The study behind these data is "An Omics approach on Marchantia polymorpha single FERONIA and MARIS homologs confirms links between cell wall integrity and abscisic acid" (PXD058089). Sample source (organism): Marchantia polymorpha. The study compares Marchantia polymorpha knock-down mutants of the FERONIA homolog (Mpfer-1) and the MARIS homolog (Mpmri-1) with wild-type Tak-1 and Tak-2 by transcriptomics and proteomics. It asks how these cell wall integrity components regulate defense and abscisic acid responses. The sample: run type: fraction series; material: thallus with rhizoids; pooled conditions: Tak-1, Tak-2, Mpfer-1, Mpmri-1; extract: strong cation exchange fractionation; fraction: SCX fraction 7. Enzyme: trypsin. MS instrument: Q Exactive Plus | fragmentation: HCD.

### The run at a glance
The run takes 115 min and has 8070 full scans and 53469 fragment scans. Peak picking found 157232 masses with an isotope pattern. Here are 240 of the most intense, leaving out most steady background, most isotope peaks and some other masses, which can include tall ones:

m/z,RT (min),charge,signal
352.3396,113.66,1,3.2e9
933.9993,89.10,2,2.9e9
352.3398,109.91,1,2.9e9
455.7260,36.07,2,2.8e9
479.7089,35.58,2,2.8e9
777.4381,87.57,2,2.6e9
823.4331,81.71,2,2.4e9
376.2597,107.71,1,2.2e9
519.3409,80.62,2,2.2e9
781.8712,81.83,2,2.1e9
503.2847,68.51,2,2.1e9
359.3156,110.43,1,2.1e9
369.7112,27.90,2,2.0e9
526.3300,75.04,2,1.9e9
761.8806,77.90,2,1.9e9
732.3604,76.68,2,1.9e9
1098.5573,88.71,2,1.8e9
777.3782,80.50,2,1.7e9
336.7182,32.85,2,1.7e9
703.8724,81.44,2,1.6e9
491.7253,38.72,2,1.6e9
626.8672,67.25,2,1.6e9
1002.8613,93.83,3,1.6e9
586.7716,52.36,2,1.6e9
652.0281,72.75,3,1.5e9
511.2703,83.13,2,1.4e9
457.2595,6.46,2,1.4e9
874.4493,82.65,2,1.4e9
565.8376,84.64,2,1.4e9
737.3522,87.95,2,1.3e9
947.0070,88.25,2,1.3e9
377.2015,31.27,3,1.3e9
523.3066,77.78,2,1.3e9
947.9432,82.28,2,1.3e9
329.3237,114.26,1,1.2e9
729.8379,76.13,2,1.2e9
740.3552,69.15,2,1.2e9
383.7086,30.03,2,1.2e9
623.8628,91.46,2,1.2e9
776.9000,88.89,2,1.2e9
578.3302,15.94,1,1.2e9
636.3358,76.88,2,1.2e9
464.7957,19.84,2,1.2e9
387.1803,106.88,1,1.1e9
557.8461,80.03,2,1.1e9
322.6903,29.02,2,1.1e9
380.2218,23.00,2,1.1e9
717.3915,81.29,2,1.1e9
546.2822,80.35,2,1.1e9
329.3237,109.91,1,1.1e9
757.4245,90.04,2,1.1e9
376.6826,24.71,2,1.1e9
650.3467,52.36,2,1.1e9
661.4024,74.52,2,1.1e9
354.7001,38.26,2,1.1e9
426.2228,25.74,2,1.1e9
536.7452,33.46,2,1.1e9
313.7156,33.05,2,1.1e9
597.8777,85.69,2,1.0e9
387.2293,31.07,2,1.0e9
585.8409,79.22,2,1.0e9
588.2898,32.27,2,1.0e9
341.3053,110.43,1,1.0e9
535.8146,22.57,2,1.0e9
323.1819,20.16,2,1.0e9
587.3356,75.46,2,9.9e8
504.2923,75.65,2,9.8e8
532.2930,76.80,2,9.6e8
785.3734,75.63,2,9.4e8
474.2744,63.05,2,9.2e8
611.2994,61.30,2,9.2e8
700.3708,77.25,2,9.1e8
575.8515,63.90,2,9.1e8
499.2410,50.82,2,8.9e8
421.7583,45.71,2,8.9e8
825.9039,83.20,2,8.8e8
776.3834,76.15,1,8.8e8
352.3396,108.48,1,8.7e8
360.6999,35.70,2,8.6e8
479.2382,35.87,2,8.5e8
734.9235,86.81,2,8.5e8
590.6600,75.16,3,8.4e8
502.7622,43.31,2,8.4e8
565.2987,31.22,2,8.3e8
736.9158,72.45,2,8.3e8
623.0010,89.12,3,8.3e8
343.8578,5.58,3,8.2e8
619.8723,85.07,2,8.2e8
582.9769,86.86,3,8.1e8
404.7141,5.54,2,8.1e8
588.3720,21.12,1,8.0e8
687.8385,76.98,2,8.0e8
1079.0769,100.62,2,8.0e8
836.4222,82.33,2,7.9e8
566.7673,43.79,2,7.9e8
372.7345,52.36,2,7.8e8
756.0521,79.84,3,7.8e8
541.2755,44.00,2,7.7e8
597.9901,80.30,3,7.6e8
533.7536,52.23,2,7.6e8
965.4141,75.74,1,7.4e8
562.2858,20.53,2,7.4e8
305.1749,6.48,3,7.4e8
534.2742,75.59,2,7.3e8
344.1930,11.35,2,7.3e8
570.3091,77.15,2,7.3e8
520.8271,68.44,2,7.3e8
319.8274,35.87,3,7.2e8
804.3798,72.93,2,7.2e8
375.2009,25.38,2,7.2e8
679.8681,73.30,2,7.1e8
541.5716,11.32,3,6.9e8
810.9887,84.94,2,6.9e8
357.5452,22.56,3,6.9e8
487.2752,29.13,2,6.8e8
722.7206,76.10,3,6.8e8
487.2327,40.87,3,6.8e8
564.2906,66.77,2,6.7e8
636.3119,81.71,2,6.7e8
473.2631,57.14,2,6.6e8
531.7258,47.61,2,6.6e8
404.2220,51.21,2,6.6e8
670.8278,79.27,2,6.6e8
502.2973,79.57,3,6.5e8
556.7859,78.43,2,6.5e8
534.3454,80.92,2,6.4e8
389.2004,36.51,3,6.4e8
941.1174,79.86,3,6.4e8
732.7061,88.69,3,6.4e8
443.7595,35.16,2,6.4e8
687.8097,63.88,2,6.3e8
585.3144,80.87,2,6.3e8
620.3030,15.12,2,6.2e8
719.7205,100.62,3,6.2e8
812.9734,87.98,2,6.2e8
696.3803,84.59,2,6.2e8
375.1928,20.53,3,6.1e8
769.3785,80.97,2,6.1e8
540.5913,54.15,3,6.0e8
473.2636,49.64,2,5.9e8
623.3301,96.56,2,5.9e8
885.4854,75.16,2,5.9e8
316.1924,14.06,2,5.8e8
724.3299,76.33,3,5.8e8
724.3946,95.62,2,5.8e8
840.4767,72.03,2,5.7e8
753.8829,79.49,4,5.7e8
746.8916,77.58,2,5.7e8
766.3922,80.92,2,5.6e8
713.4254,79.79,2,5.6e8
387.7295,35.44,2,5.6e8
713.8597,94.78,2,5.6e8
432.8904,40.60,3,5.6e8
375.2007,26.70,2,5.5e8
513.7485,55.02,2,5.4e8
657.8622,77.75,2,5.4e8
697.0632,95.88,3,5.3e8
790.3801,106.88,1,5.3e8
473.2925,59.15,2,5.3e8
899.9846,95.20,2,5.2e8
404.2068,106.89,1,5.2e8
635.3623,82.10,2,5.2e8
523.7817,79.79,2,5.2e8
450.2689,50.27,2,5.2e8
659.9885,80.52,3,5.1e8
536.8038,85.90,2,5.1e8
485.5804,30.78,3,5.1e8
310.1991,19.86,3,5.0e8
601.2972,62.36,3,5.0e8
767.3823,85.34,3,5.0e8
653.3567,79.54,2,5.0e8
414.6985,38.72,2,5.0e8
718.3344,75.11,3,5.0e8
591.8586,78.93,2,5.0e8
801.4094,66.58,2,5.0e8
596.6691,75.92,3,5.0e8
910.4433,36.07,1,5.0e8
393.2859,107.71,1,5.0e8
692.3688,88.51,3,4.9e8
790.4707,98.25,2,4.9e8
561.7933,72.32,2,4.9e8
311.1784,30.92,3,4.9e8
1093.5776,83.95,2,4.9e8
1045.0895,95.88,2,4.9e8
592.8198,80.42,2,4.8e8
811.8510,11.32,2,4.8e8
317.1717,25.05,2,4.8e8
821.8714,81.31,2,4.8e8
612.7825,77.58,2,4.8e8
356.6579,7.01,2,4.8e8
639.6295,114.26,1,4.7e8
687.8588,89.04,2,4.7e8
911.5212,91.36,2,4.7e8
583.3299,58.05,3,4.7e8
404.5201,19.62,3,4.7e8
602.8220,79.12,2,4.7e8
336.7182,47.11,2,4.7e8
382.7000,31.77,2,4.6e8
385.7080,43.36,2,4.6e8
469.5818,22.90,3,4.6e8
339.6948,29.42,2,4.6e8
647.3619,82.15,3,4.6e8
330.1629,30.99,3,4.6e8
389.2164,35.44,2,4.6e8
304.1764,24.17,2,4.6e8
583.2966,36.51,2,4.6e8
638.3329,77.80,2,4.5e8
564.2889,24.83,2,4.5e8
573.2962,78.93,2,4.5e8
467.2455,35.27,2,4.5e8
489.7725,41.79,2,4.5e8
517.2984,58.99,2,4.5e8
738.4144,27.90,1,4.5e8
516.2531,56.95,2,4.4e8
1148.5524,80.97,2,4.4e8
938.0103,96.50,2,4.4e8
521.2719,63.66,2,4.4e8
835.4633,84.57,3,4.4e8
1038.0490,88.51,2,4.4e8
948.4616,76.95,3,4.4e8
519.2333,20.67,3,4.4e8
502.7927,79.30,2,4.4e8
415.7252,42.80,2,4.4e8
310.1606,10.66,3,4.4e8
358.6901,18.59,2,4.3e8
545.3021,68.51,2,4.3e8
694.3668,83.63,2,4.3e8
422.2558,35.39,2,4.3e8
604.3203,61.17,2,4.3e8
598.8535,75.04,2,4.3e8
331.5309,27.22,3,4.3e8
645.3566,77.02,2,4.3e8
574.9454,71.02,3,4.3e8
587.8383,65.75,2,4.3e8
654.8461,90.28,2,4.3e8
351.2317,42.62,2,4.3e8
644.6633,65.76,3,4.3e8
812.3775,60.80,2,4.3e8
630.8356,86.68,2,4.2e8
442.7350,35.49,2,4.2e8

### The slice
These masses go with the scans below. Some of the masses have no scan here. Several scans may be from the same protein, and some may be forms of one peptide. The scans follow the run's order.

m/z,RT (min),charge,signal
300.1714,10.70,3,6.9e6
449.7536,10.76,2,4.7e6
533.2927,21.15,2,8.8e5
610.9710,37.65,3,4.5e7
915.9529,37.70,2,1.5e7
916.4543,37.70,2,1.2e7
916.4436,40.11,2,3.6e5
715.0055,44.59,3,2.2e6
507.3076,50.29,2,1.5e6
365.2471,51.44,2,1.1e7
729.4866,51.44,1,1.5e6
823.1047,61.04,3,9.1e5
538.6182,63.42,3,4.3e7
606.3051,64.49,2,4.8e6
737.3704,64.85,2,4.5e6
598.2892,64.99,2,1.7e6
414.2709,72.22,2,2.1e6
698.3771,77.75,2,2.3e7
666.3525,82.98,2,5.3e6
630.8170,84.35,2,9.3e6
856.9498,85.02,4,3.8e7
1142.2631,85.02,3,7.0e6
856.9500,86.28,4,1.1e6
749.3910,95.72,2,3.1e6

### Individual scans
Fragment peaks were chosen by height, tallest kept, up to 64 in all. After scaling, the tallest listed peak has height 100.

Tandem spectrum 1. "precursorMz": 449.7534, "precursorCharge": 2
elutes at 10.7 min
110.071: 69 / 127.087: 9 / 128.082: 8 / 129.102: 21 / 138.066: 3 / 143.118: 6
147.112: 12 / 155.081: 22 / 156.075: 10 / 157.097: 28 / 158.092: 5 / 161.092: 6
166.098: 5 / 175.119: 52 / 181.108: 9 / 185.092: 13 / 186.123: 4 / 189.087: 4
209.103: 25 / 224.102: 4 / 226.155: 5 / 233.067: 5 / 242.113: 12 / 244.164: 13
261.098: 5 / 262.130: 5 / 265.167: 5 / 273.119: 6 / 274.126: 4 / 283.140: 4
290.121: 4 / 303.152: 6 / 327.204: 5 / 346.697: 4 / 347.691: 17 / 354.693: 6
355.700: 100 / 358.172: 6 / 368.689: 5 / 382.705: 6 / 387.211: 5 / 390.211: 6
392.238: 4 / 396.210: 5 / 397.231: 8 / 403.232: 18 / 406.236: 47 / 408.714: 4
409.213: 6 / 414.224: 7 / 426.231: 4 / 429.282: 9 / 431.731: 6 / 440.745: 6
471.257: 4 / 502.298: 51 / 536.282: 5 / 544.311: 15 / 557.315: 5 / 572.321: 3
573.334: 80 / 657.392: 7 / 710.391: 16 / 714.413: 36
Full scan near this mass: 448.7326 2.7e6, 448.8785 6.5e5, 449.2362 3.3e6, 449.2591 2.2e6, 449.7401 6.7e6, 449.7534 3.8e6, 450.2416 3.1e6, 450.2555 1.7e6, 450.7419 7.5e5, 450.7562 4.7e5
Fragment annotation: y1 at 147.112, y2 at 244.164, y4 at 429.282, y5 at 544.311, y6 at 657.392, y7 at 714.413, y8 2+ at 406.236, b2 at 185.092, b3 at 242.113, y1-H2O at 129.102, y2-H2O at 226.155, y8-H2O 2+ at 397.231, b3-H2O at 224.102, a2 at 157.097, p-H2O 2+ at 440.745
Candidate: SPGLDGKPK (near certain)
Source protein: Pentatricopeptide repeat-containing protein-mitochondrial domain-containing protein (Mp_1g25580, A0AAF6AU79)

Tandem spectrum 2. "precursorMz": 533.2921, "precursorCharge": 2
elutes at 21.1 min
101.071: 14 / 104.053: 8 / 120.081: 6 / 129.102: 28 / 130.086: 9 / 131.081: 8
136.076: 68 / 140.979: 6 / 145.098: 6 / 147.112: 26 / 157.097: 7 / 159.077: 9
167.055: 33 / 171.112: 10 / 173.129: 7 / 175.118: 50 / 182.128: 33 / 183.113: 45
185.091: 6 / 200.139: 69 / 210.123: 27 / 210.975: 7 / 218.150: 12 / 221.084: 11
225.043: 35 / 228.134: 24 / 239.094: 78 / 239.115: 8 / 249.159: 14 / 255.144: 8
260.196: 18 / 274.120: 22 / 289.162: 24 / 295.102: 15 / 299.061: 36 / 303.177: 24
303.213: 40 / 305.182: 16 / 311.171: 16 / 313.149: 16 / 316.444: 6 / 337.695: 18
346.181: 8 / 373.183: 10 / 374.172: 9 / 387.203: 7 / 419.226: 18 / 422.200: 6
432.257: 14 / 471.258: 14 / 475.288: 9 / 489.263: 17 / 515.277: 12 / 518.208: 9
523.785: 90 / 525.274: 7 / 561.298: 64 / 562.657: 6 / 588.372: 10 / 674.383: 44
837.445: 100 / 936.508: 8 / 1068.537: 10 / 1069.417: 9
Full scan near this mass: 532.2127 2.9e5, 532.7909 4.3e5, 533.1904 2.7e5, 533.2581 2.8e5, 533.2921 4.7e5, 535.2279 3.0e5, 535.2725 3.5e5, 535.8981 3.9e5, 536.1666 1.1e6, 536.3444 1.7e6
Fragment annotation: y1 at 175.118, y2 at 303.213, y3 at 432.257, y4 at 561.298, y5 at 674.383, y5 2+ at 337.695, y6 at 837.445, y6 2+ at 419.226, y7 at 936.508, b2 at 228.134, b2-H2O at 210.123, b3-H2O at 373.183, b3-NH3 at 374.172, a1 at 101.071, a2 at 200.139, p-H2O 2+ at 523.785, imm. Y at 136.076
Candidate: QVYIEEKR isolated at M+1 (near certain)
Source protein: NTF2 domain-containing protein (AXG93_1593s1500, A0A176WNK1)

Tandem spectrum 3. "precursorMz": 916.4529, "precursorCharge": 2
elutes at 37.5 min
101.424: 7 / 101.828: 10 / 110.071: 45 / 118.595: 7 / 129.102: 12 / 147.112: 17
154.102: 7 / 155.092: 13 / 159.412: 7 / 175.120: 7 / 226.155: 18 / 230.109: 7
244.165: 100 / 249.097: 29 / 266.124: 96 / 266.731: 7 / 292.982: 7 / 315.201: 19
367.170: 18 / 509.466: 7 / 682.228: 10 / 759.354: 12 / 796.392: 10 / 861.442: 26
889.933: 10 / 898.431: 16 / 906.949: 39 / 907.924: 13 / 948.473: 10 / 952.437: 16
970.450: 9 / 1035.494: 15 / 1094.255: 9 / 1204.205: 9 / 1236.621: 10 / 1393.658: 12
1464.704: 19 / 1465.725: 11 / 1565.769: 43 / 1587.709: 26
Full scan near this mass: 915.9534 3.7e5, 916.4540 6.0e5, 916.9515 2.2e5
Fragment annotation: y1 at 147.112, y2 at 244.165, y3 at 315.201, y8 at 861.442, y9 at 948.473, y10 at 1035.494, y16 at 1565.769, b2 at 266.124, b3 at 367.170, b8 at 796.392, b10 at 970.450, y1-H2O at 129.102, y2-H2O at 226.155, b2-NH3 at 249.097, b10-H2O at 952.437, p-H2O 2+ at 906.949, imm. H at 110.071
Candidate: HQTAGTSLSSPTYNAAPK isolated at M+1 (very likely)
Source protein: NTF2 domain-containing protein (AXG93_1593s1500, A0A176WNK1)

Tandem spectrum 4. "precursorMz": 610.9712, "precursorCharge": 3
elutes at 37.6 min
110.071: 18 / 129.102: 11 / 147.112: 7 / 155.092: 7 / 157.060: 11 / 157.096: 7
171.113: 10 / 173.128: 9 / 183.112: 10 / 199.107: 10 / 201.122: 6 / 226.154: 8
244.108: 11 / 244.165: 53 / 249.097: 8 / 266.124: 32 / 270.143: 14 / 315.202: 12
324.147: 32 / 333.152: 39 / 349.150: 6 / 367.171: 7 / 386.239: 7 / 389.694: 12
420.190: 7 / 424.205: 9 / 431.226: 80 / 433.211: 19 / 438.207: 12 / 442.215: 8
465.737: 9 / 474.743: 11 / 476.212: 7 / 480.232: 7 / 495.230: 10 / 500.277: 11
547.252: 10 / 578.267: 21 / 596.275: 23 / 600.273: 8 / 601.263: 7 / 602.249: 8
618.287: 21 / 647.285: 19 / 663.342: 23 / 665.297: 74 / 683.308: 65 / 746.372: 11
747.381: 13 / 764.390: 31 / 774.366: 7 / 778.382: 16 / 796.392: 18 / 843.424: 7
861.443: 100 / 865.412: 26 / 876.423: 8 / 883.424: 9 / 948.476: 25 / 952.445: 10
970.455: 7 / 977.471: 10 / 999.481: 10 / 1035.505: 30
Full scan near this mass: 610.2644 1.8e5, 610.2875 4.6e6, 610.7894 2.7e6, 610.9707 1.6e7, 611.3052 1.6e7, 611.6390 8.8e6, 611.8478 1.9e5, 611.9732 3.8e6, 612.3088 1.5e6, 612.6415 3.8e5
Fragment annotation: y1 at 147.112, y2 at 244.165, y3 at 315.202, y4 at 386.239, y5 at 500.277, y6 at 663.342, y7 at 764.390, y8 at 861.443, y8 2+ at 431.226, y9 at 948.476, y9 2+ at 474.743, y10 at 1035.505, b2 at 266.124, b3 at 367.171, b4 at 438.207, b5 at 495.230, b6 at 596.275, b7 at 683.308, b8 at 796.392, b9 at 883.424, b9 2+ at 442.215, b10 at 970.455, y1-H2O at 129.102, y2-H2O at 226.154, y9-H2O 2+ at 465.737, b2-NH3 at 249.097, b6-H2O at 578.267, b7-H2O at 665.297, b7-H2O 2+ at 333.152, b8-H2O at 778.382, b8-H2O 2+ at 389.694, b9-H2O at 865.412, b9-H2O 2+ at 433.211, b10-H2O at 952.445, internal PT-CO at 171.113, internal SL-CO at 173.128, internal SL-H2O at 183.112, internal PT at 199.107, internal SL at 201.122, internal YNA at 349.150, internal PTYN at 476.212, internal PTYNA at 547.252, internal PTYNAA at 618.287, imm. H at 110.071
Candidate: HQTAGTSLSSPTYNAAPK (near certain)
Source protein: NTF2 domain-containing protein (AXG93_1593s1500, A0A176WNK1)

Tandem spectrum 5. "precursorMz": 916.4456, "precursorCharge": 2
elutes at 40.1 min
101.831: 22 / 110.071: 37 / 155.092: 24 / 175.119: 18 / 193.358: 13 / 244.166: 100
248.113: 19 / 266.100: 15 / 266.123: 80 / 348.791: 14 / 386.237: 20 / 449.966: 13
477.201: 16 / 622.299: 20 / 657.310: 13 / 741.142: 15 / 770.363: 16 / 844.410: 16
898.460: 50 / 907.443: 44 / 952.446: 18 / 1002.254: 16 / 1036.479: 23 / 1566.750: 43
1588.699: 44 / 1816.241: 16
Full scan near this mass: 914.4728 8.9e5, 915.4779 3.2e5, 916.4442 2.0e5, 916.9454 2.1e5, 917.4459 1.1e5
Relative to scan 4, the neutral mass is about 0.98 Da heavier. The peaks in common include scan 4's b2, y2 and y4. Moved by the same mass: that scan's y10 to 1036.479.
Fragment annotation: y2 at 244.166, y4 at 386.237, y10 at 1036.479, y16 at 1566.750, b2 at 266.123, b16 at 1588.699, y8-H2O at 844.410, b2-H2O at 248.113, b10-H2O at 952.446, b13-H2O 2+ at 657.310, p-H2O 2+ at 907.443, imm. H at 110.071
Candidate: HQTAGTSLSSPTYN(+0.98)AAPK (toss-up)
Source protein: NTF2 domain-containing protein (AXG93_1593s1500, A0A176WNK1), if the peptide is right

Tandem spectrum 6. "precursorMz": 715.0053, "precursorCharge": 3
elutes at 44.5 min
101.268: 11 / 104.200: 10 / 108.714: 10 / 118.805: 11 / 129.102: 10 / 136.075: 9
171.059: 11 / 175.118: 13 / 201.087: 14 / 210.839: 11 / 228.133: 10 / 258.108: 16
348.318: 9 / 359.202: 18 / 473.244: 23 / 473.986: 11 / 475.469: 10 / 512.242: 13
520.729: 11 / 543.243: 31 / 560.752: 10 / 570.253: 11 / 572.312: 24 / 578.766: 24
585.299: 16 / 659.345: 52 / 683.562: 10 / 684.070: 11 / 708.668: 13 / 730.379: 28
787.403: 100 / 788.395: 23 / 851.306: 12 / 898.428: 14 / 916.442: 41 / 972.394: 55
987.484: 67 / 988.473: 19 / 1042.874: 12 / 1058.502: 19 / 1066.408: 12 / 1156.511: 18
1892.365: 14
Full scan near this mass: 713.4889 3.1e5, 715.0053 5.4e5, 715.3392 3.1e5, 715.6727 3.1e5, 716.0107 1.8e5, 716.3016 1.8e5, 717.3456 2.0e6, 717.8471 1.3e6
Fragment annotation: -
Candidate: no reliable match

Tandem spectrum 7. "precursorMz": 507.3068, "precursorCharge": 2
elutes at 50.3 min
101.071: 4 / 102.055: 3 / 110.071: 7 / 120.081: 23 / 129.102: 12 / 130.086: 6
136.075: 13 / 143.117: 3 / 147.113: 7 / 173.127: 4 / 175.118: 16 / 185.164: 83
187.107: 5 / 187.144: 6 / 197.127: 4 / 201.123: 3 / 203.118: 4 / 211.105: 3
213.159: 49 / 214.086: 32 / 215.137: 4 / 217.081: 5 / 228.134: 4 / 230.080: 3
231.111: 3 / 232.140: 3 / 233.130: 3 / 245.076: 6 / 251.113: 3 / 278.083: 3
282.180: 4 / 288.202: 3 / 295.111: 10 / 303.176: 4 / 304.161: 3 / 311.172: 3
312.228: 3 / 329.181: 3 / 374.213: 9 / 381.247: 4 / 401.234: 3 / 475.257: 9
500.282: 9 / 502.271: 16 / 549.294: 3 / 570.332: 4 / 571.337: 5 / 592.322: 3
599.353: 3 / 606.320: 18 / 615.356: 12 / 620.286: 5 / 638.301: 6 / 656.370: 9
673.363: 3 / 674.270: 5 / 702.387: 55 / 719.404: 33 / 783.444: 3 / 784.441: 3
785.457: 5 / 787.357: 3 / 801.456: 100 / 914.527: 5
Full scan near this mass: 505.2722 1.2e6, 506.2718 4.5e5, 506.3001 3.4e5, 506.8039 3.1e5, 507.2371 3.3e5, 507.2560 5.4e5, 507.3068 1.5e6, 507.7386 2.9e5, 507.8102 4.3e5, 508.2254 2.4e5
Fragment annotation: y1 at 175.118, y3 at 303.176, y4 at 374.213, y5 at 502.271, y6 at 615.356, y7 at 702.387, y8 at 801.456, y8 2+ at 401.234, b2 at 213.159, b3 at 312.228, y8-H2O at 783.444, b4-H2O at 381.247, a2 at 185.164, internal SL-CO at 173.127, internal VS at 187.107, internal SL at 201.123, internal SLQ-H2O at 311.172, internal SLQ at 329.181, imm. Q at 101.071
Candidate: VIVSLQAGAR (near certain)
Source protein: 3-dehydroquinate synthase (AXG93_2839s1220, A0A176VGW9)

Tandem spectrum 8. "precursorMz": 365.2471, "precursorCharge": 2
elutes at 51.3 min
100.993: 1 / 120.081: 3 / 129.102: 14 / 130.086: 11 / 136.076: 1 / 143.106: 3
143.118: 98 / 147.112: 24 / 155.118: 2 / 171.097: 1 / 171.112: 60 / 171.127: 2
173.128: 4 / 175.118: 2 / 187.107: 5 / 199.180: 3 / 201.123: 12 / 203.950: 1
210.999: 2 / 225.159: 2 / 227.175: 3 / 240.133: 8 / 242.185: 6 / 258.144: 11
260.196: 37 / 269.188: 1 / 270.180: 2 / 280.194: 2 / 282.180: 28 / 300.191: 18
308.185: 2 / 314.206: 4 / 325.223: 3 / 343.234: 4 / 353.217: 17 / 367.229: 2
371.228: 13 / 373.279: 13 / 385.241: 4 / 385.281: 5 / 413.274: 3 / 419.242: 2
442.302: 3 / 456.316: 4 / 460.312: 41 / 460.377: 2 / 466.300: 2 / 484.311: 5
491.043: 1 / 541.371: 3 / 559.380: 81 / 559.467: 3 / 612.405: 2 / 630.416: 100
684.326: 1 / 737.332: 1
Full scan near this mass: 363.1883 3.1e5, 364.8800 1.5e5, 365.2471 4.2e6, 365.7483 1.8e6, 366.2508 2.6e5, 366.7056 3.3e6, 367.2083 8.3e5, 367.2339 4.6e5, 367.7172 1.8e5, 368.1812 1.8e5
Fragment annotation: y1 at 147.112, y2 at 260.196, y3 at 373.279, y4 at 460.312, y5 at 559.380, y5 2+ at 280.194, y6 at 630.416, b2 at 171.112, b3 at 270.180, y1-H2O at 129.102, y1-NH3 at 130.086, y4-H2O at 442.302, y5-H2O at 541.371, y6-H2O at 612.405, a2 at 143.118, a3 at 242.185, internal SL-CO at 173.128, internal VS at 187.107, internal LL-CO at 199.180, internal SL at 201.123, internal LL at 227.175, internal AVS-H2O at 240.133, internal AVS at 258.144, internal VSL-H2O at 282.180, internal VSL at 300.191, internal SLL at 314.206, internal AVSL at 371.228, internal VSLL at 413.274
Candidate: VAVSLLK (near certain)
Source protein: Pentatricopeptide repeat-containing protein-mitochondrial domain-containing protein (Mp_1g25580, A0AAF6AU79)

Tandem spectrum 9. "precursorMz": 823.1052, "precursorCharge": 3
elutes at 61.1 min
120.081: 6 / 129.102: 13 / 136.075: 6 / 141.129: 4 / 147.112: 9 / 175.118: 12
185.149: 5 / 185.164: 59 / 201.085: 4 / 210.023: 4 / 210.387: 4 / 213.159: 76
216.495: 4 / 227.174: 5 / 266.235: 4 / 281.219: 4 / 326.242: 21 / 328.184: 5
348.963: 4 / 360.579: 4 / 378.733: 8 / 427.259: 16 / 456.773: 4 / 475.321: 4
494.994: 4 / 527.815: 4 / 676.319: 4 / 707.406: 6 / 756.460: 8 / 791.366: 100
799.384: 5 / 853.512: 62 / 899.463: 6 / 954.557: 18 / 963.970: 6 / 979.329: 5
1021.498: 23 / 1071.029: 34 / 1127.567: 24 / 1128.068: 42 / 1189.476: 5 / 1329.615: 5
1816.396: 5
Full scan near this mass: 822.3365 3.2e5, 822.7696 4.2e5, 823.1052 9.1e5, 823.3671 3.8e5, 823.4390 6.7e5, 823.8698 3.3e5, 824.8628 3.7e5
Fragment annotation: y1 at 147.112, y4 at 475.321, y7 at 756.460, y7 2+ at 378.733, y8 at 853.512, y8 2+ at 427.259, y9 at 954.557, y16 2+ at 899.463, y17 2+ at 963.970, y18 2+ at 1021.498, y19 2+ at 1071.029, y20 2+ at 1127.567, b2 at 213.159, b3 at 326.242, y1-H2O at 129.102, a2 at 185.164, internal LI at 227.174, internal IVD at 328.184, y20 2+ isotope at 1128.068
Candidate: VLIVDEEDDEKQVTPPPSSLKK isolated at M+1 (very likely)
Source protein: Tetratricopeptide repeat protein 1 (Mp_4g15030, A0AAF6BA24)

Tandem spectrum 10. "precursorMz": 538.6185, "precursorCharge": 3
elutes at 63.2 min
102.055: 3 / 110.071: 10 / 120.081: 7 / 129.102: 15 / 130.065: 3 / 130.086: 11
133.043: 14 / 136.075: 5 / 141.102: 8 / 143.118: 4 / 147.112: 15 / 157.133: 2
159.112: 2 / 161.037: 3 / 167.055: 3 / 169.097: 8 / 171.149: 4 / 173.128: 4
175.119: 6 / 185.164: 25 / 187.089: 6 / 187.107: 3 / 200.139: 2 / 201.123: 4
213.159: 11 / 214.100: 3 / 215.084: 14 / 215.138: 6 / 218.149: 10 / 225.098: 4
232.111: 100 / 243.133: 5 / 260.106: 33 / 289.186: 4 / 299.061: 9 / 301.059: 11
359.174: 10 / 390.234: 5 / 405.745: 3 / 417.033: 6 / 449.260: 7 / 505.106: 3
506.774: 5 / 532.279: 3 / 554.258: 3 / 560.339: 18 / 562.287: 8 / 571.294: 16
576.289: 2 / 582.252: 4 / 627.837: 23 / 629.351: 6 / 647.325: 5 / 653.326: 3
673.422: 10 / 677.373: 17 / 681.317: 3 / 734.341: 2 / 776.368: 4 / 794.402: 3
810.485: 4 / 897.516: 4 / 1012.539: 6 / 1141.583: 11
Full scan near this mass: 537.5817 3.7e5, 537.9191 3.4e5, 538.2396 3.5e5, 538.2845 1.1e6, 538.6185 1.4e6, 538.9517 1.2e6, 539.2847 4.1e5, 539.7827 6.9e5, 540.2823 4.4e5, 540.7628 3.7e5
Fragment annotation: -
Candidate: no peptide assigned

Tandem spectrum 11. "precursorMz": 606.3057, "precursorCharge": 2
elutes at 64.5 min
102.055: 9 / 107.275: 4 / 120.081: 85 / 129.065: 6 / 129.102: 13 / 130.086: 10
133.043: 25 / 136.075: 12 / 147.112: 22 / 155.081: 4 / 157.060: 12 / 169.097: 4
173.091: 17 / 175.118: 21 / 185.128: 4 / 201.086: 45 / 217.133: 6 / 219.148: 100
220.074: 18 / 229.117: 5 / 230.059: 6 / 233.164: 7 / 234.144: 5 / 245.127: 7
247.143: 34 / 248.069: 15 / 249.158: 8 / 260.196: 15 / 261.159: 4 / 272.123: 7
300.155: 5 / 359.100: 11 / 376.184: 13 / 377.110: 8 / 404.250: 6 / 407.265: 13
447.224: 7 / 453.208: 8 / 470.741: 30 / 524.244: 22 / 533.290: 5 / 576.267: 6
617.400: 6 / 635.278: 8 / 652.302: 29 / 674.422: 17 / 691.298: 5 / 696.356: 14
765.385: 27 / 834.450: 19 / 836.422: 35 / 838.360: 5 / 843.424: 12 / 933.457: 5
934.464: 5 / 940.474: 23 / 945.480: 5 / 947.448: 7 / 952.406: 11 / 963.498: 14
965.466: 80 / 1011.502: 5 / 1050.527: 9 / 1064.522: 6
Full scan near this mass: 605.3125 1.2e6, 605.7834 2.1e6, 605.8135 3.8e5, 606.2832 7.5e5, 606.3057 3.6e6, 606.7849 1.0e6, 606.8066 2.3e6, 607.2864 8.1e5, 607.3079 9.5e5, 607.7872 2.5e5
Fragment annotation: y1 at 175.118, y3 at 453.208, y4 at 524.244, y5 at 652.302, y6 at 765.385, y7 at 836.422, y8 at 965.466, b2 at 247.143, b3 at 376.184, b4 at 447.224, y5-NH3 at 635.278, y8-H2O at 947.448, a2 at 219.148, internal EA-CO at 173.091, internal AL at 185.128, internal EA at 201.086, internal VE at 229.117, internal VEA at 300.155, imm. E at 102.055, imm. F at 120.081, imm. Y at 136.075
Candidate: FVEALQAYDR (near certain)
Source protein: Tetratricopeptide repeat protein 1 (Mp_4g15030, A0AAF6BA24)
Likely co-fragmented peptide: C(+57.02)SEC(+57.02)GPLFLK (2+, m/z 605.78): y1 at 147.112, b2 at 248.069, y2 at 260.196, b3 at 377.110, y3 at 407.265, y5 at 617.400, y6 at 674.422, y7 at 834.450, y8 at 963.498, y9 at 1050.527

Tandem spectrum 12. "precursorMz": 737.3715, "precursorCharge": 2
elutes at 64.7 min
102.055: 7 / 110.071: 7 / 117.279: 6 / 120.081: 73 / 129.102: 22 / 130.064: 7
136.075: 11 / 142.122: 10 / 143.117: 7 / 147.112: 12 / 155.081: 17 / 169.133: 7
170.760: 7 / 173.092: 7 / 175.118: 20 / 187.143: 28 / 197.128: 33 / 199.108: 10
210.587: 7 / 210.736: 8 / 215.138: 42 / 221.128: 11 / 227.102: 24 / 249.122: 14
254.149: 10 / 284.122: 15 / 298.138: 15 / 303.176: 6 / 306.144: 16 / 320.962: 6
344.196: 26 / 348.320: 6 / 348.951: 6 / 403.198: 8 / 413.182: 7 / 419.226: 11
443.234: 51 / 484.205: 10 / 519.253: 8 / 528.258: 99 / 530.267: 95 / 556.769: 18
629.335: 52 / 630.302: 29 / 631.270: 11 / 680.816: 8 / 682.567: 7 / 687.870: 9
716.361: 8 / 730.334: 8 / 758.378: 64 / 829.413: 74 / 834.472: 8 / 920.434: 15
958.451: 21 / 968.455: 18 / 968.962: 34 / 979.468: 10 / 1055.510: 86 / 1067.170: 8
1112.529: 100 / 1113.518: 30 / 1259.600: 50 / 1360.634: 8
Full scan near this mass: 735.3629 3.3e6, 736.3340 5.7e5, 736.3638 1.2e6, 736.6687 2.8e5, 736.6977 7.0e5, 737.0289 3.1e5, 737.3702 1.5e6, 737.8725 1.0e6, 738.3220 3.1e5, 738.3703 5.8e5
Fragment annotation: y1 at 175.118, y4 at 443.234, y5 at 530.267, y6 at 629.335, y7 at 758.378, y8 at 829.413, y9 at 958.451, y10 at 1055.510, y10 2+ at 528.258, y11 at 1112.529, y11 2+ at 556.769, y12 at 1259.600, y12 2+ at 630.302, y13 at 1360.634, b2 at 215.138, b4 at 419.226, b7 at 716.361, y10-H2O 2+ at 519.253, b2-H2O at 197.128, b3-H2O at 344.196, a2 at 187.143, internal GP at 155.081, internal PE-CO at 199.108, internal TF-CO at 221.128, internal PE at 227.102, internal TF at 249.122, internal GPE at 284.122, internal PEA at 298.138, internal TFG at 306.144, internal TFGP at 403.198, imm. E at 102.055, imm. F at 120.081
Candidate: ITFGPEAEVSPGNR (near certain)
Source protein: MYND-type domain-containing protein (AXG93_4776s1400, A0A176VUD4)

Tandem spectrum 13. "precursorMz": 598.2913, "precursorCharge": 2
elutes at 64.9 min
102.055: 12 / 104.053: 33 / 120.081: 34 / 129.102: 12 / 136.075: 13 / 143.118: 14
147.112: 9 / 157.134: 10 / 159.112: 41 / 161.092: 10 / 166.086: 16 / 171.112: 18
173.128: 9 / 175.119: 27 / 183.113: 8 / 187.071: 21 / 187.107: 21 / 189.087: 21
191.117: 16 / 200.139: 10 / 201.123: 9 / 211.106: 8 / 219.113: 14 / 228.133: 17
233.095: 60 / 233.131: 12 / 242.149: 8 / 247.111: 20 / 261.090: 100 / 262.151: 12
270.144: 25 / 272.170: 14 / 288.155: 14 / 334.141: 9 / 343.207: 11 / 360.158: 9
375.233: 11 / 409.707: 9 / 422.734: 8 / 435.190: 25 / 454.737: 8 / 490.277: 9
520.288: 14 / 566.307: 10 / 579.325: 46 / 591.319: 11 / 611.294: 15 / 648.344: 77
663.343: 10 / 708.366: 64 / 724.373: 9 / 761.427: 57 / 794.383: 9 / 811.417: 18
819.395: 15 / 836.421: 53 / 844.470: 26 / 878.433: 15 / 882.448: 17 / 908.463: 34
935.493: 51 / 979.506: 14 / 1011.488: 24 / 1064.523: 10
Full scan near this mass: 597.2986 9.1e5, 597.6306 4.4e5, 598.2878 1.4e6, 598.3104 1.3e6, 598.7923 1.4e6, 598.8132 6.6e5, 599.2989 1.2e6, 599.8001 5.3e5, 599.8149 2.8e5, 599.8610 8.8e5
Fragment annotation: y1 at 175.119, y2 at 262.151, y3 at 375.233, y5 at 579.325, y6 at 708.366, y7 at 836.421, y8 at 935.493, b2 at 261.090, b3 at 360.158, y7-NH3 at 819.395, y7-H2O 2+ at 409.707, a2 at 233.095, internal EGF at 334.141, imm. E at 102.055, imm. M at 104.053, imm. F at 120.081
Candidate: MEVQEGFLSR (near certain)
Source protein: Photosystem I assembly protein Ycf4 (ycf4, P12205)

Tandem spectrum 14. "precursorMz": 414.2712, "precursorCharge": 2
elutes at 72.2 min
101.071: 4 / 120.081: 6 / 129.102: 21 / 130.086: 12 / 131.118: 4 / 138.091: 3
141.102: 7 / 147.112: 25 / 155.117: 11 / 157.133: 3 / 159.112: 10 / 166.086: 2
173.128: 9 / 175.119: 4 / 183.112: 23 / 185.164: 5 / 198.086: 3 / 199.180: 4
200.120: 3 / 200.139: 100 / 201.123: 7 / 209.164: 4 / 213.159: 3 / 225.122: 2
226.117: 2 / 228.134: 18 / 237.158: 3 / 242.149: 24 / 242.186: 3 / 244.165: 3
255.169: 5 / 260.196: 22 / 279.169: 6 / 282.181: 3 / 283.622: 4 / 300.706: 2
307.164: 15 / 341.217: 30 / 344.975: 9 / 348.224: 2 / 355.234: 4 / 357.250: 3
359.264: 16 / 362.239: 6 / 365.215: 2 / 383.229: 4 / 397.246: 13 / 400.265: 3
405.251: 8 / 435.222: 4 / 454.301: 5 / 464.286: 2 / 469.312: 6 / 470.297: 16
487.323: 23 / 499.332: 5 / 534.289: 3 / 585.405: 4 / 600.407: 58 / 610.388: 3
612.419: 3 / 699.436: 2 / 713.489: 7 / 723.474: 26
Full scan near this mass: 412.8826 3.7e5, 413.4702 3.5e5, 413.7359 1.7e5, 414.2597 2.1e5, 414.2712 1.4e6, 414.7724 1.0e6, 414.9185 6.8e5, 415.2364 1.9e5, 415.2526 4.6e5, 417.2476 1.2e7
Fragment annotation: y1 at 147.112, y2 at 260.196, y3 at 359.264, y4 at 487.323, y4 2+ at 244.165, y5 at 600.407, y5 2+ at 300.706, y6 at 713.489, y6 2+ at 357.250, b2 at 228.134, b3 at 341.217, y1-H2O at 129.102, y1-NH3 at 130.086, y2-H2O at 242.186, y4-H2O at 469.312, y4-NH3 at 470.297, a2 at 200.139, internal VL-CO at 185.164, internal VL at 213.159, internal LQ at 242.149, internal LLQ at 355.234, internal LLQV at 454.301, imm. Q at 101.071
Candidate: NLLQVLK (near certain)
Source protein: Pentatricopeptide repeat-containing protein-mitochondrial domain-containing protein (Mp_1g25580, A0AAF6AU79)

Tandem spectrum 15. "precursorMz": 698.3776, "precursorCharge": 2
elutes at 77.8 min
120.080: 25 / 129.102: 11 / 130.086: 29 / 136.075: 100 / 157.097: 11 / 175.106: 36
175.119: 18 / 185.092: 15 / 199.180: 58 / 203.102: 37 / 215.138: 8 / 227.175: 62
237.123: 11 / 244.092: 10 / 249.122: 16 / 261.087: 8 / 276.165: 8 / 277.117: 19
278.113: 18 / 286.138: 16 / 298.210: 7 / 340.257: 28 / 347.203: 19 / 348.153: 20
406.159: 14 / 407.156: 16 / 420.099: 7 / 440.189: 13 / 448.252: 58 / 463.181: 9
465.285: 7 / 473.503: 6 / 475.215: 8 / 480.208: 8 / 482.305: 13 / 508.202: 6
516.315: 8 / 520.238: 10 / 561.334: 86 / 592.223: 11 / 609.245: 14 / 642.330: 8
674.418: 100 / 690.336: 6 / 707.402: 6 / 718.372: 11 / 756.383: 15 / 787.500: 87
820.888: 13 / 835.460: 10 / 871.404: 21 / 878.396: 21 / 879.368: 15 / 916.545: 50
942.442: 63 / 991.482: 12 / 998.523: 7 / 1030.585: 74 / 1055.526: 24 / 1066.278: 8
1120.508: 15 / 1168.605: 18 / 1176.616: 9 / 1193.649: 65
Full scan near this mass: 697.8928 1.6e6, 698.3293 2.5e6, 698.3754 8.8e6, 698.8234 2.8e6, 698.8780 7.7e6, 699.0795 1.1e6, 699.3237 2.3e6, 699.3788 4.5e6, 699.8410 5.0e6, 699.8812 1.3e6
Fragment annotation: y1 at 175.119, y2 at 276.165, y3 at 347.203, y4 at 448.252, y5 at 561.334, y6 at 674.418, y7 at 787.500, y8 at 916.545, y9 at 1030.585, y10 at 1193.649, b2 at 203.102, b4 at 480.208, b5 at 609.245, y10-NH3 at 1176.616, b2-H2O at 185.092, b3-H2O at 348.153, b4-NH3 at 463.181, b5-NH3 at 592.223, a2 at 175.106, internal LL-CO at 199.180, internal LT at 215.138, internal LL at 227.175, internal NE at 244.092, internal YN at 278.113, internal LLL at 340.257, internal YNE at 407.156, internal TYNE at 508.202, internal YNEL at 520.238, imm. Y at 136.075
Candidate: TTYNELLLTATR (near certain)
Source protein: Pentatricopeptide repeat-containing protein-mitochondrial domain-containing protein (Mp_1g25580, A0AAF6AU79)

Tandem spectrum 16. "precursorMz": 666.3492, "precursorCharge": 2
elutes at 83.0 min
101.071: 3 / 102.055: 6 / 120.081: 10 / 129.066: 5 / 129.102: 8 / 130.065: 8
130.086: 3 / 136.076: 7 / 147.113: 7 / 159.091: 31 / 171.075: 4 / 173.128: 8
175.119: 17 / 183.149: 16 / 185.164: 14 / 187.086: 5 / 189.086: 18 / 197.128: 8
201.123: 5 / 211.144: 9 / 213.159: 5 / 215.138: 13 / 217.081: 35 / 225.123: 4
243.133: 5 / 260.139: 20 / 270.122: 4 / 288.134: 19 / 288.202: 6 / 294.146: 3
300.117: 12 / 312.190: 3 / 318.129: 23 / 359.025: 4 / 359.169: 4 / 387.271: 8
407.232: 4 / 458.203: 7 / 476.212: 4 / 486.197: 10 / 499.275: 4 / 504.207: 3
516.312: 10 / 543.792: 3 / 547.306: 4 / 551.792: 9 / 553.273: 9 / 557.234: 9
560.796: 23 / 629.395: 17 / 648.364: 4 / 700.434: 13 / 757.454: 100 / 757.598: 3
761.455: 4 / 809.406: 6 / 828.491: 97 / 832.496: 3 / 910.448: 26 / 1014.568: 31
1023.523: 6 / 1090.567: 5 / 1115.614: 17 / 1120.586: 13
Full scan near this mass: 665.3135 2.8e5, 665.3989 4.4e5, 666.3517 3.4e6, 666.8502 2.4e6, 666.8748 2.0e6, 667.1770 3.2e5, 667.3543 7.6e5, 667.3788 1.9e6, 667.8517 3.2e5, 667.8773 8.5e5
Fragment annotation: y1 at 175.119, y2 at 288.202, y3 at 387.271, y4 at 516.312, y5 at 629.395, y6 at 700.434, y7 at 757.454, y8 at 828.491, y9 at 1014.568, y10 at 1115.614, b2 at 217.081, b3 at 318.129, b4 at 504.207, y9-NH3 2+ at 499.275, b3-H2O at 300.117, b4-H2O at 486.197, b5-H2O at 557.234, a2 at 189.086, a4 at 476.212, internal AG-CO at 101.071, internal AG at 129.066, internal LE-CO at 215.138, internal LE-H2O at 225.123, internal LE at 243.133, internal TW-CO at 260.139, internal TW-H2O at 270.122, internal TW at 288.134, internal TWA at 359.169, imm. E at 102.055, imm. W at 159.091
Candidate: SETWAGALEVIR (near certain)
Source protein: MYND-type domain-containing protein (AXG93_4776s1400, A0A176VUD4)
Likely co-fragmented peptide: VLPLTFDASLEK (2+, m/z 666.87): y1 at 147.113, b2 at 213.159, y5 at 547.306, y7 at 809.406, y8 at 910.448, y10 at 1120.586

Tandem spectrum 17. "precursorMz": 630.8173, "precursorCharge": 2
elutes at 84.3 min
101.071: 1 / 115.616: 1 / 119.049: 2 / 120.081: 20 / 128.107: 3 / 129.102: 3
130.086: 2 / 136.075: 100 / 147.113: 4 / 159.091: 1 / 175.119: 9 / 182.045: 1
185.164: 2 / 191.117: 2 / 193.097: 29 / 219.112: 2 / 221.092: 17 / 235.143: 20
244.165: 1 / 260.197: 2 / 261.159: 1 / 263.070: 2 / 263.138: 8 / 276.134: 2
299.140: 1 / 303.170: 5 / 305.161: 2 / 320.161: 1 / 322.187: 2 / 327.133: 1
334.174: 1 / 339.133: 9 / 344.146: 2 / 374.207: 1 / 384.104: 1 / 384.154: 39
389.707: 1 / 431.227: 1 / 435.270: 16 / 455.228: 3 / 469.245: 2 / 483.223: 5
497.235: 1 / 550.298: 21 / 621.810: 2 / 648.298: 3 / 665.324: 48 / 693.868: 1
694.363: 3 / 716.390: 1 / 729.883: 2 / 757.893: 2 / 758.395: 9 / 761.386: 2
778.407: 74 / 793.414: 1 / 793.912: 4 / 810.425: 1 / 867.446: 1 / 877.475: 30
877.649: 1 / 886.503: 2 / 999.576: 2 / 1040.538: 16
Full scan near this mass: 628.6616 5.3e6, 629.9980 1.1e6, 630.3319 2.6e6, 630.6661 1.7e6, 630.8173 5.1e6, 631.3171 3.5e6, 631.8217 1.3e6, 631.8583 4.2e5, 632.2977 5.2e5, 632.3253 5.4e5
Fragment annotation: y1 at 175.119, y2 at 322.187, y3 at 435.270, y4 at 550.298, y5 at 665.324, y6 at 778.407, y6 2+ at 389.707, y7 at 877.475, y8 at 1040.538, b2 at 221.092, b3 at 384.154, b4 at 483.223, y2-NH3 at 305.161, y5-NH3 at 648.298, y6-NH3 at 761.386, a2 at 193.097, a4 at 455.228, p-H2O 2+ at 621.810, internal YV-CO at 235.143, internal IF at 261.159, internal YV at 263.138, internal YY-CO at 299.140, internal YY at 327.133, internal LN(+0.98)D at 344.146, imm. F at 120.081, imm. Y at 136.075
Candidate: GYYVLN(+0.98)DIFR (near certain)
Source protein: NTF2 domain-containing protein (AXG93_1593s1500, A0A176WNK1)

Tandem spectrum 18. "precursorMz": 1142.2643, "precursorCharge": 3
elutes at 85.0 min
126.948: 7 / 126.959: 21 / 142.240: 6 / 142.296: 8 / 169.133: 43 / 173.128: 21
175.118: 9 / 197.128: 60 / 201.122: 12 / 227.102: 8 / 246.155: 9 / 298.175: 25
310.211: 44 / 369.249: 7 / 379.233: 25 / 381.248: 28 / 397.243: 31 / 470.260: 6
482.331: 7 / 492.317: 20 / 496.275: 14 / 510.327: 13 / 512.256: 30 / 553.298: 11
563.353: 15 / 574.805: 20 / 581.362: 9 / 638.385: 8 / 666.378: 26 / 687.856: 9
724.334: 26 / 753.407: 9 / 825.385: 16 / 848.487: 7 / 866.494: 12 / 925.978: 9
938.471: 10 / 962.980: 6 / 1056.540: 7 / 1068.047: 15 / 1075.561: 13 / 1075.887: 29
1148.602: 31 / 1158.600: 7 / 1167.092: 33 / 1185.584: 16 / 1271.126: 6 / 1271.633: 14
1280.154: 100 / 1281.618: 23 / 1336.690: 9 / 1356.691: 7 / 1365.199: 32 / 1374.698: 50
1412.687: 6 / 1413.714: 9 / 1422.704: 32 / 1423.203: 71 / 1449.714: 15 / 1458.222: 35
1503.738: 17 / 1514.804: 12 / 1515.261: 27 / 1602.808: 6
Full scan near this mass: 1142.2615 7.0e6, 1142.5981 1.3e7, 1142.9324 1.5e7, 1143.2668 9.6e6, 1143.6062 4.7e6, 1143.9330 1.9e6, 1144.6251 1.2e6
Fragment annotation: y1 at 175.118, y2 at 246.155, y4 at 512.256, y6 at 724.334, y7 at 825.385, y8 at 938.471, y10 at 1148.602, y10 2+ at 574.805, y12 at 1374.698, y12 2+ at 687.856, y13 at 1503.738, y14 at 1602.808, y17 2+ at 962.980, y19 2+ at 1068.047, y21 2+ at 1167.092, y24 2+ at 1336.690, y25 2+ at 1365.199, y26 2+ at 1422.704, y27 2+ at 1458.222, b2 at 201.122, b3 at 298.175, b4 at 397.243, b5 at 510.327, b6 at 581.362, b8 at 753.407, b9 at 866.494, y12-H2O at 1356.691, y23-H2O 2+ at 1271.126, y23-NH3 2+ at 1271.633, y26-H2O 2+ at 1413.714, y27-NH3 2+ at 1449.714, b4-H2O at 379.233, b5-H2O at 492.317, b6-H2O at 563.353, b9-H2O at 848.487, b11-NH3 at 1075.561, a2 at 173.128, a4 at 369.249, a5 at 482.331, internal PV-CO at 169.133, internal PV at 197.128, internal PE at 227.102, internal LPV at 310.211, internal PVLA at 381.248, internal PVLAN(+0.98) at 496.275, internal PVLAN(+0.98)G at 553.298, y26 2+ isotope at 1423.203
Candidate: SLPVLAN(+0.98)GIPEPTPIHNAVEPEPILTPDHEAR (near certain)
Source protein: NTF2 domain-containing protein (AXG93_1593s1500, A0A176WNK1)

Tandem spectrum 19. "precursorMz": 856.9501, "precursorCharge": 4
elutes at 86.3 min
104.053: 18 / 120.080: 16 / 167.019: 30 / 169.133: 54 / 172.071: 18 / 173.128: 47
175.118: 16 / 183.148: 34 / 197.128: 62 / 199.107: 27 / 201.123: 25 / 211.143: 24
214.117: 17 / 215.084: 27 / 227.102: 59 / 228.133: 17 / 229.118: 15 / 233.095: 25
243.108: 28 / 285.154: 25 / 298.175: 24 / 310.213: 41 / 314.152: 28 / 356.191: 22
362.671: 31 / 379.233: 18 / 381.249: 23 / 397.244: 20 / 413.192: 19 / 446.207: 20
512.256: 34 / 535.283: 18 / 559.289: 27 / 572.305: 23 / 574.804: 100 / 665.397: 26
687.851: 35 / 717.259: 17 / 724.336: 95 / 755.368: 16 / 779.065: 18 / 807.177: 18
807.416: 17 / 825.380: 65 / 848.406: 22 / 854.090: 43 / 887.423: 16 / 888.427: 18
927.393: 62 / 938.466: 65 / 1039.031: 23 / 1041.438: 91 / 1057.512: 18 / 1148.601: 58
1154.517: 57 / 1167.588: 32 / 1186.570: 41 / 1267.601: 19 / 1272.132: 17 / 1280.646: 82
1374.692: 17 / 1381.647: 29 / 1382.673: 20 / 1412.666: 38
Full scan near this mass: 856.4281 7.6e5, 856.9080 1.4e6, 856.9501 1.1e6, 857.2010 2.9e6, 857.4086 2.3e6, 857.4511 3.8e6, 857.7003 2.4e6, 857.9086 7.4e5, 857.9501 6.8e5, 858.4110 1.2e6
Same neutral mass as scan 18, at another charge. A modification may sit on another residue here, which would move the fragments between the two sites. Shared peaks include scan 18's y4, y6, y7, y8, y10, y10 2+, y12 and y12 2+.
Fragment annotation: y1 at 175.118, y4 at 512.256, y6 at 724.336, y6 2+ at 362.671, y7 at 825.380, y7 2+ at 413.192, y8 at 938.466, y10 at 1148.601, y10 2+ at 574.804, y12 at 1374.692, y12 2+ at 687.851, y21 2+ at 1167.588, y23 3+ at 854.090, b2 at 201.123, b3 at 298.175, b4 at 397.244, y23-NH3 2+ at 1272.132, b4-H2O at 379.233, a2 at 173.128, internal PV-CO at 169.133, internal NG at 172.071, internal LP-CO at 183.148, internal PV at 197.128, internal PT at 199.107, internal LP at 211.143, internal PE at 227.102, internal VE at 229.118, internal ANG at 243.108, internal NGI at 285.154, internal LPV at 310.213, internal LANG at 356.191, internal PVLA at 381.249
Candidate: SLPVLANGIPEPTPIHN(+0.98)AVEPEPILTPDHEAR (likely) or SLPVLAN(+0.98)GIPEPTPIHNAVEPEPILTPDHEAR (long shot)
The site of the modification is ambiguous.
Source protein: NTF2 domain-containing protein (AXG93_1593s1500, A0A176WNK1), if the peptide is right

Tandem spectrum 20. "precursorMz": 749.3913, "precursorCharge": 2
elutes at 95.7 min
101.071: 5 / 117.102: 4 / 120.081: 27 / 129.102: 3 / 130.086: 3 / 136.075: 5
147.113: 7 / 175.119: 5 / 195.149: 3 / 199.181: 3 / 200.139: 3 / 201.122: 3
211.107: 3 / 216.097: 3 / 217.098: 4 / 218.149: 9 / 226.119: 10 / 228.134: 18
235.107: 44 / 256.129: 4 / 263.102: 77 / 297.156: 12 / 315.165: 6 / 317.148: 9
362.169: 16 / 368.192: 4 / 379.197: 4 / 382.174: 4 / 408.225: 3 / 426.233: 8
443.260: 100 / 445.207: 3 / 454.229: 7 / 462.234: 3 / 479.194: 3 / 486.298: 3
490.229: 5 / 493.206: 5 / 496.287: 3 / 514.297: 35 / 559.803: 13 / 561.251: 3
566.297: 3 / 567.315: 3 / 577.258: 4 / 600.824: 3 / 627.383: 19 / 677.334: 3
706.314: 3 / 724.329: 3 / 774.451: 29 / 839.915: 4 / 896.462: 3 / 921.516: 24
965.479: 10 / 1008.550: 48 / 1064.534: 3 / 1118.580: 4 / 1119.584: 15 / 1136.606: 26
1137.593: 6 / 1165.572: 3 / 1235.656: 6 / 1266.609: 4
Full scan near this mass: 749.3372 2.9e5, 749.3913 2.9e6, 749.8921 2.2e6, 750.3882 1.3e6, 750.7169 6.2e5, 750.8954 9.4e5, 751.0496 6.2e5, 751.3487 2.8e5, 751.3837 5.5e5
Fragment annotation: y1 at 147.113, y2 at 218.149, y4 at 443.260, y5 at 514.297, y6 at 627.383, y7 at 774.451, y8 at 921.516, y9 at 1008.550, y10 at 1136.606, b2 at 263.102, b3 at 362.169, b4 at 490.229, b5 at 577.258, b6 at 724.329, y1-H2O at 129.102, y1-NH3 at 130.086, y2-H2O at 200.139, y2-NH3 at 201.122, y4-NH3 at 426.233, y10-NH3 at 1119.584, y10-H2O 2+ at 559.803, b6-H2O at 706.314, a2 at 235.107, a4 at 462.234, internal QS at 216.097, internal PQ at 226.119, internal VQ at 228.134, internal APQ at 297.156, internal VQS at 315.165, internal APQA at 368.192, internal SFF at 382.174, internal FFL at 408.225, imm. Q at 101.071, imm. F at 120.081
Candidate: N(+0.98)FVQSFFLAPQAK (near certain)
Source protein: NTF2 domain-containing protein (AXG93_1593s1500, A0A176WNK1)

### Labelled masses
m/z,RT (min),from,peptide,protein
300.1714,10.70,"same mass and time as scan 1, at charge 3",SPGLDGKPK,Pentatricopeptide repeat-containing protein-mitochondrial domain-containing protein (A0AAF6AU79)
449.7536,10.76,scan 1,SPGLDGKPK,Pentatricopeptide repeat-containing protein-mitochondrial domain-containing protein (A0AAF6AU79)
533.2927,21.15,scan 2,QVYIEEKR isolated at M+1,NTF2 domain-containing protein (A0A176WNK1)
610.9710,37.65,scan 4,HQTAGTSLSSPTYNAAPK,NTF2 domain-containing protein (A0A176WNK1)
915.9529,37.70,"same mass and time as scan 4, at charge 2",HQTAGTSLSSPTYNAAPK,NTF2 domain-containing protein (A0A176WNK1)
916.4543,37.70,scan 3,HQTAGTSLSSPTYNAAPK isolated at M+1,NTF2 domain-containing protein (A0A176WNK1)
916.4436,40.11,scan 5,HQTAGTSLSSPTYN(+0.98)AAPK (uncertain),"NTF2 domain-containing protein (A0A176WNK1), if the peptide is right"
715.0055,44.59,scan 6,unlabelled,-
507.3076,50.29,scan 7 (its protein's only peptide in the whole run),VIVSLQAGAR,3-dehydroquinate synthase (A0A176VGW9) (rests on one peptide)
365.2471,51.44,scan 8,VAVSLLK,Pentatricopeptide repeat-containing protein-mitochondrial domain-containing protein (A0AAF6AU79)
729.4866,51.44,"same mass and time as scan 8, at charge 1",VAVSLLK,Pentatricopeptide repeat-containing protein-mitochondrial domain-containing protein (A0AAF6AU79)
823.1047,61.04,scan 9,VLIVDEEDDEKQVTPPPSSLKK isolated at M+1,Tetratricopeptide repeat protein 1 (A0AAF6BA24)
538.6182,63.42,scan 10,unlabelled,-
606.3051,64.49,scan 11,FVEALQAYDR,Tetratricopeptide repeat protein 1 (A0AAF6BA24)
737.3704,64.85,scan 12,ITFGPEAEVSPGNR,MYND-type domain-containing protein (A0A176VUD4)
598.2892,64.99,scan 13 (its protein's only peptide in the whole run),MEVQEGFLSR,ycf4 (rests on one peptide)
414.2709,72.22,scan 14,NLLQVLK,Pentatricopeptide repeat-containing protein-mitochondrial domain-containing protein (A0AAF6AU79)
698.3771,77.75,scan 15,TTYNELLLTATR,Pentatricopeptide repeat-containing protein-mitochondrial domain-containing protein (A0AAF6AU79)
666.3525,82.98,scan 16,SETWAGALEVIR,MYND-type domain-containing protein (A0A176VUD4)
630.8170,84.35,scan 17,GYYVLN(+0.98)DIFR,NTF2 domain-containing protein (A0A176WNK1)
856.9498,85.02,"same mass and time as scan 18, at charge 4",SLPVLAN(+0.98)GIPEPTPIHNAVEPEPILTPDHEAR,NTF2 domain-containing protein (A0A176WNK1)
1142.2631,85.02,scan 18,SLPVLAN(+0.98)GIPEPTPIHNAVEPEPILTPDHEAR,NTF2 domain-containing protein (A0A176WNK1)
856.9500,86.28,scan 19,SLPVLANGIPEPTPIHN(+0.98)AVEPEPILTPDHEAR (uncertain),"NTF2 domain-containing protein (A0A176WNK1), if the peptide is right"
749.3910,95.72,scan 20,N(+0.98)FVQSFFLAPQAK,NTF2 domain-containing protein (A0A176WNK1)

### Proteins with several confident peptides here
- Scans 1, 8, 14 and 15: 4 peptides of Pentatricopeptide repeat-containing protein-mitochondrial domain-containing protein (Mp_1g25580, A0AAF6AU79). These scans cover residues 173-181, 204-210, 294-305 and 311-317 of its 644 residues.
- Scans 2, 3, 4, 17, 18 and 20: 5 peptides of NTF2 domain-containing protein (AXG93_1593s1500, A0A176WNK1). These scans cover residues 113-135, 146-177, 258-275 and 385-392 of its 523 residues. Scans 5 and 19 may belong here too.
- Scans 9 and 11: 2 peptides of Tetratricopeptide repeat protein 1 (Mp_4g15030, A0AAF6BA24). These scans cover residues 2-23 and 161-170 of its 322 residues.
- Scans 12 and 16: 2 peptides of MYND-type domain-containing protein (AXG93_4776s1400, A0A176VUD4). These scans cover residues 130-143 and 543-554 of its 619 residues.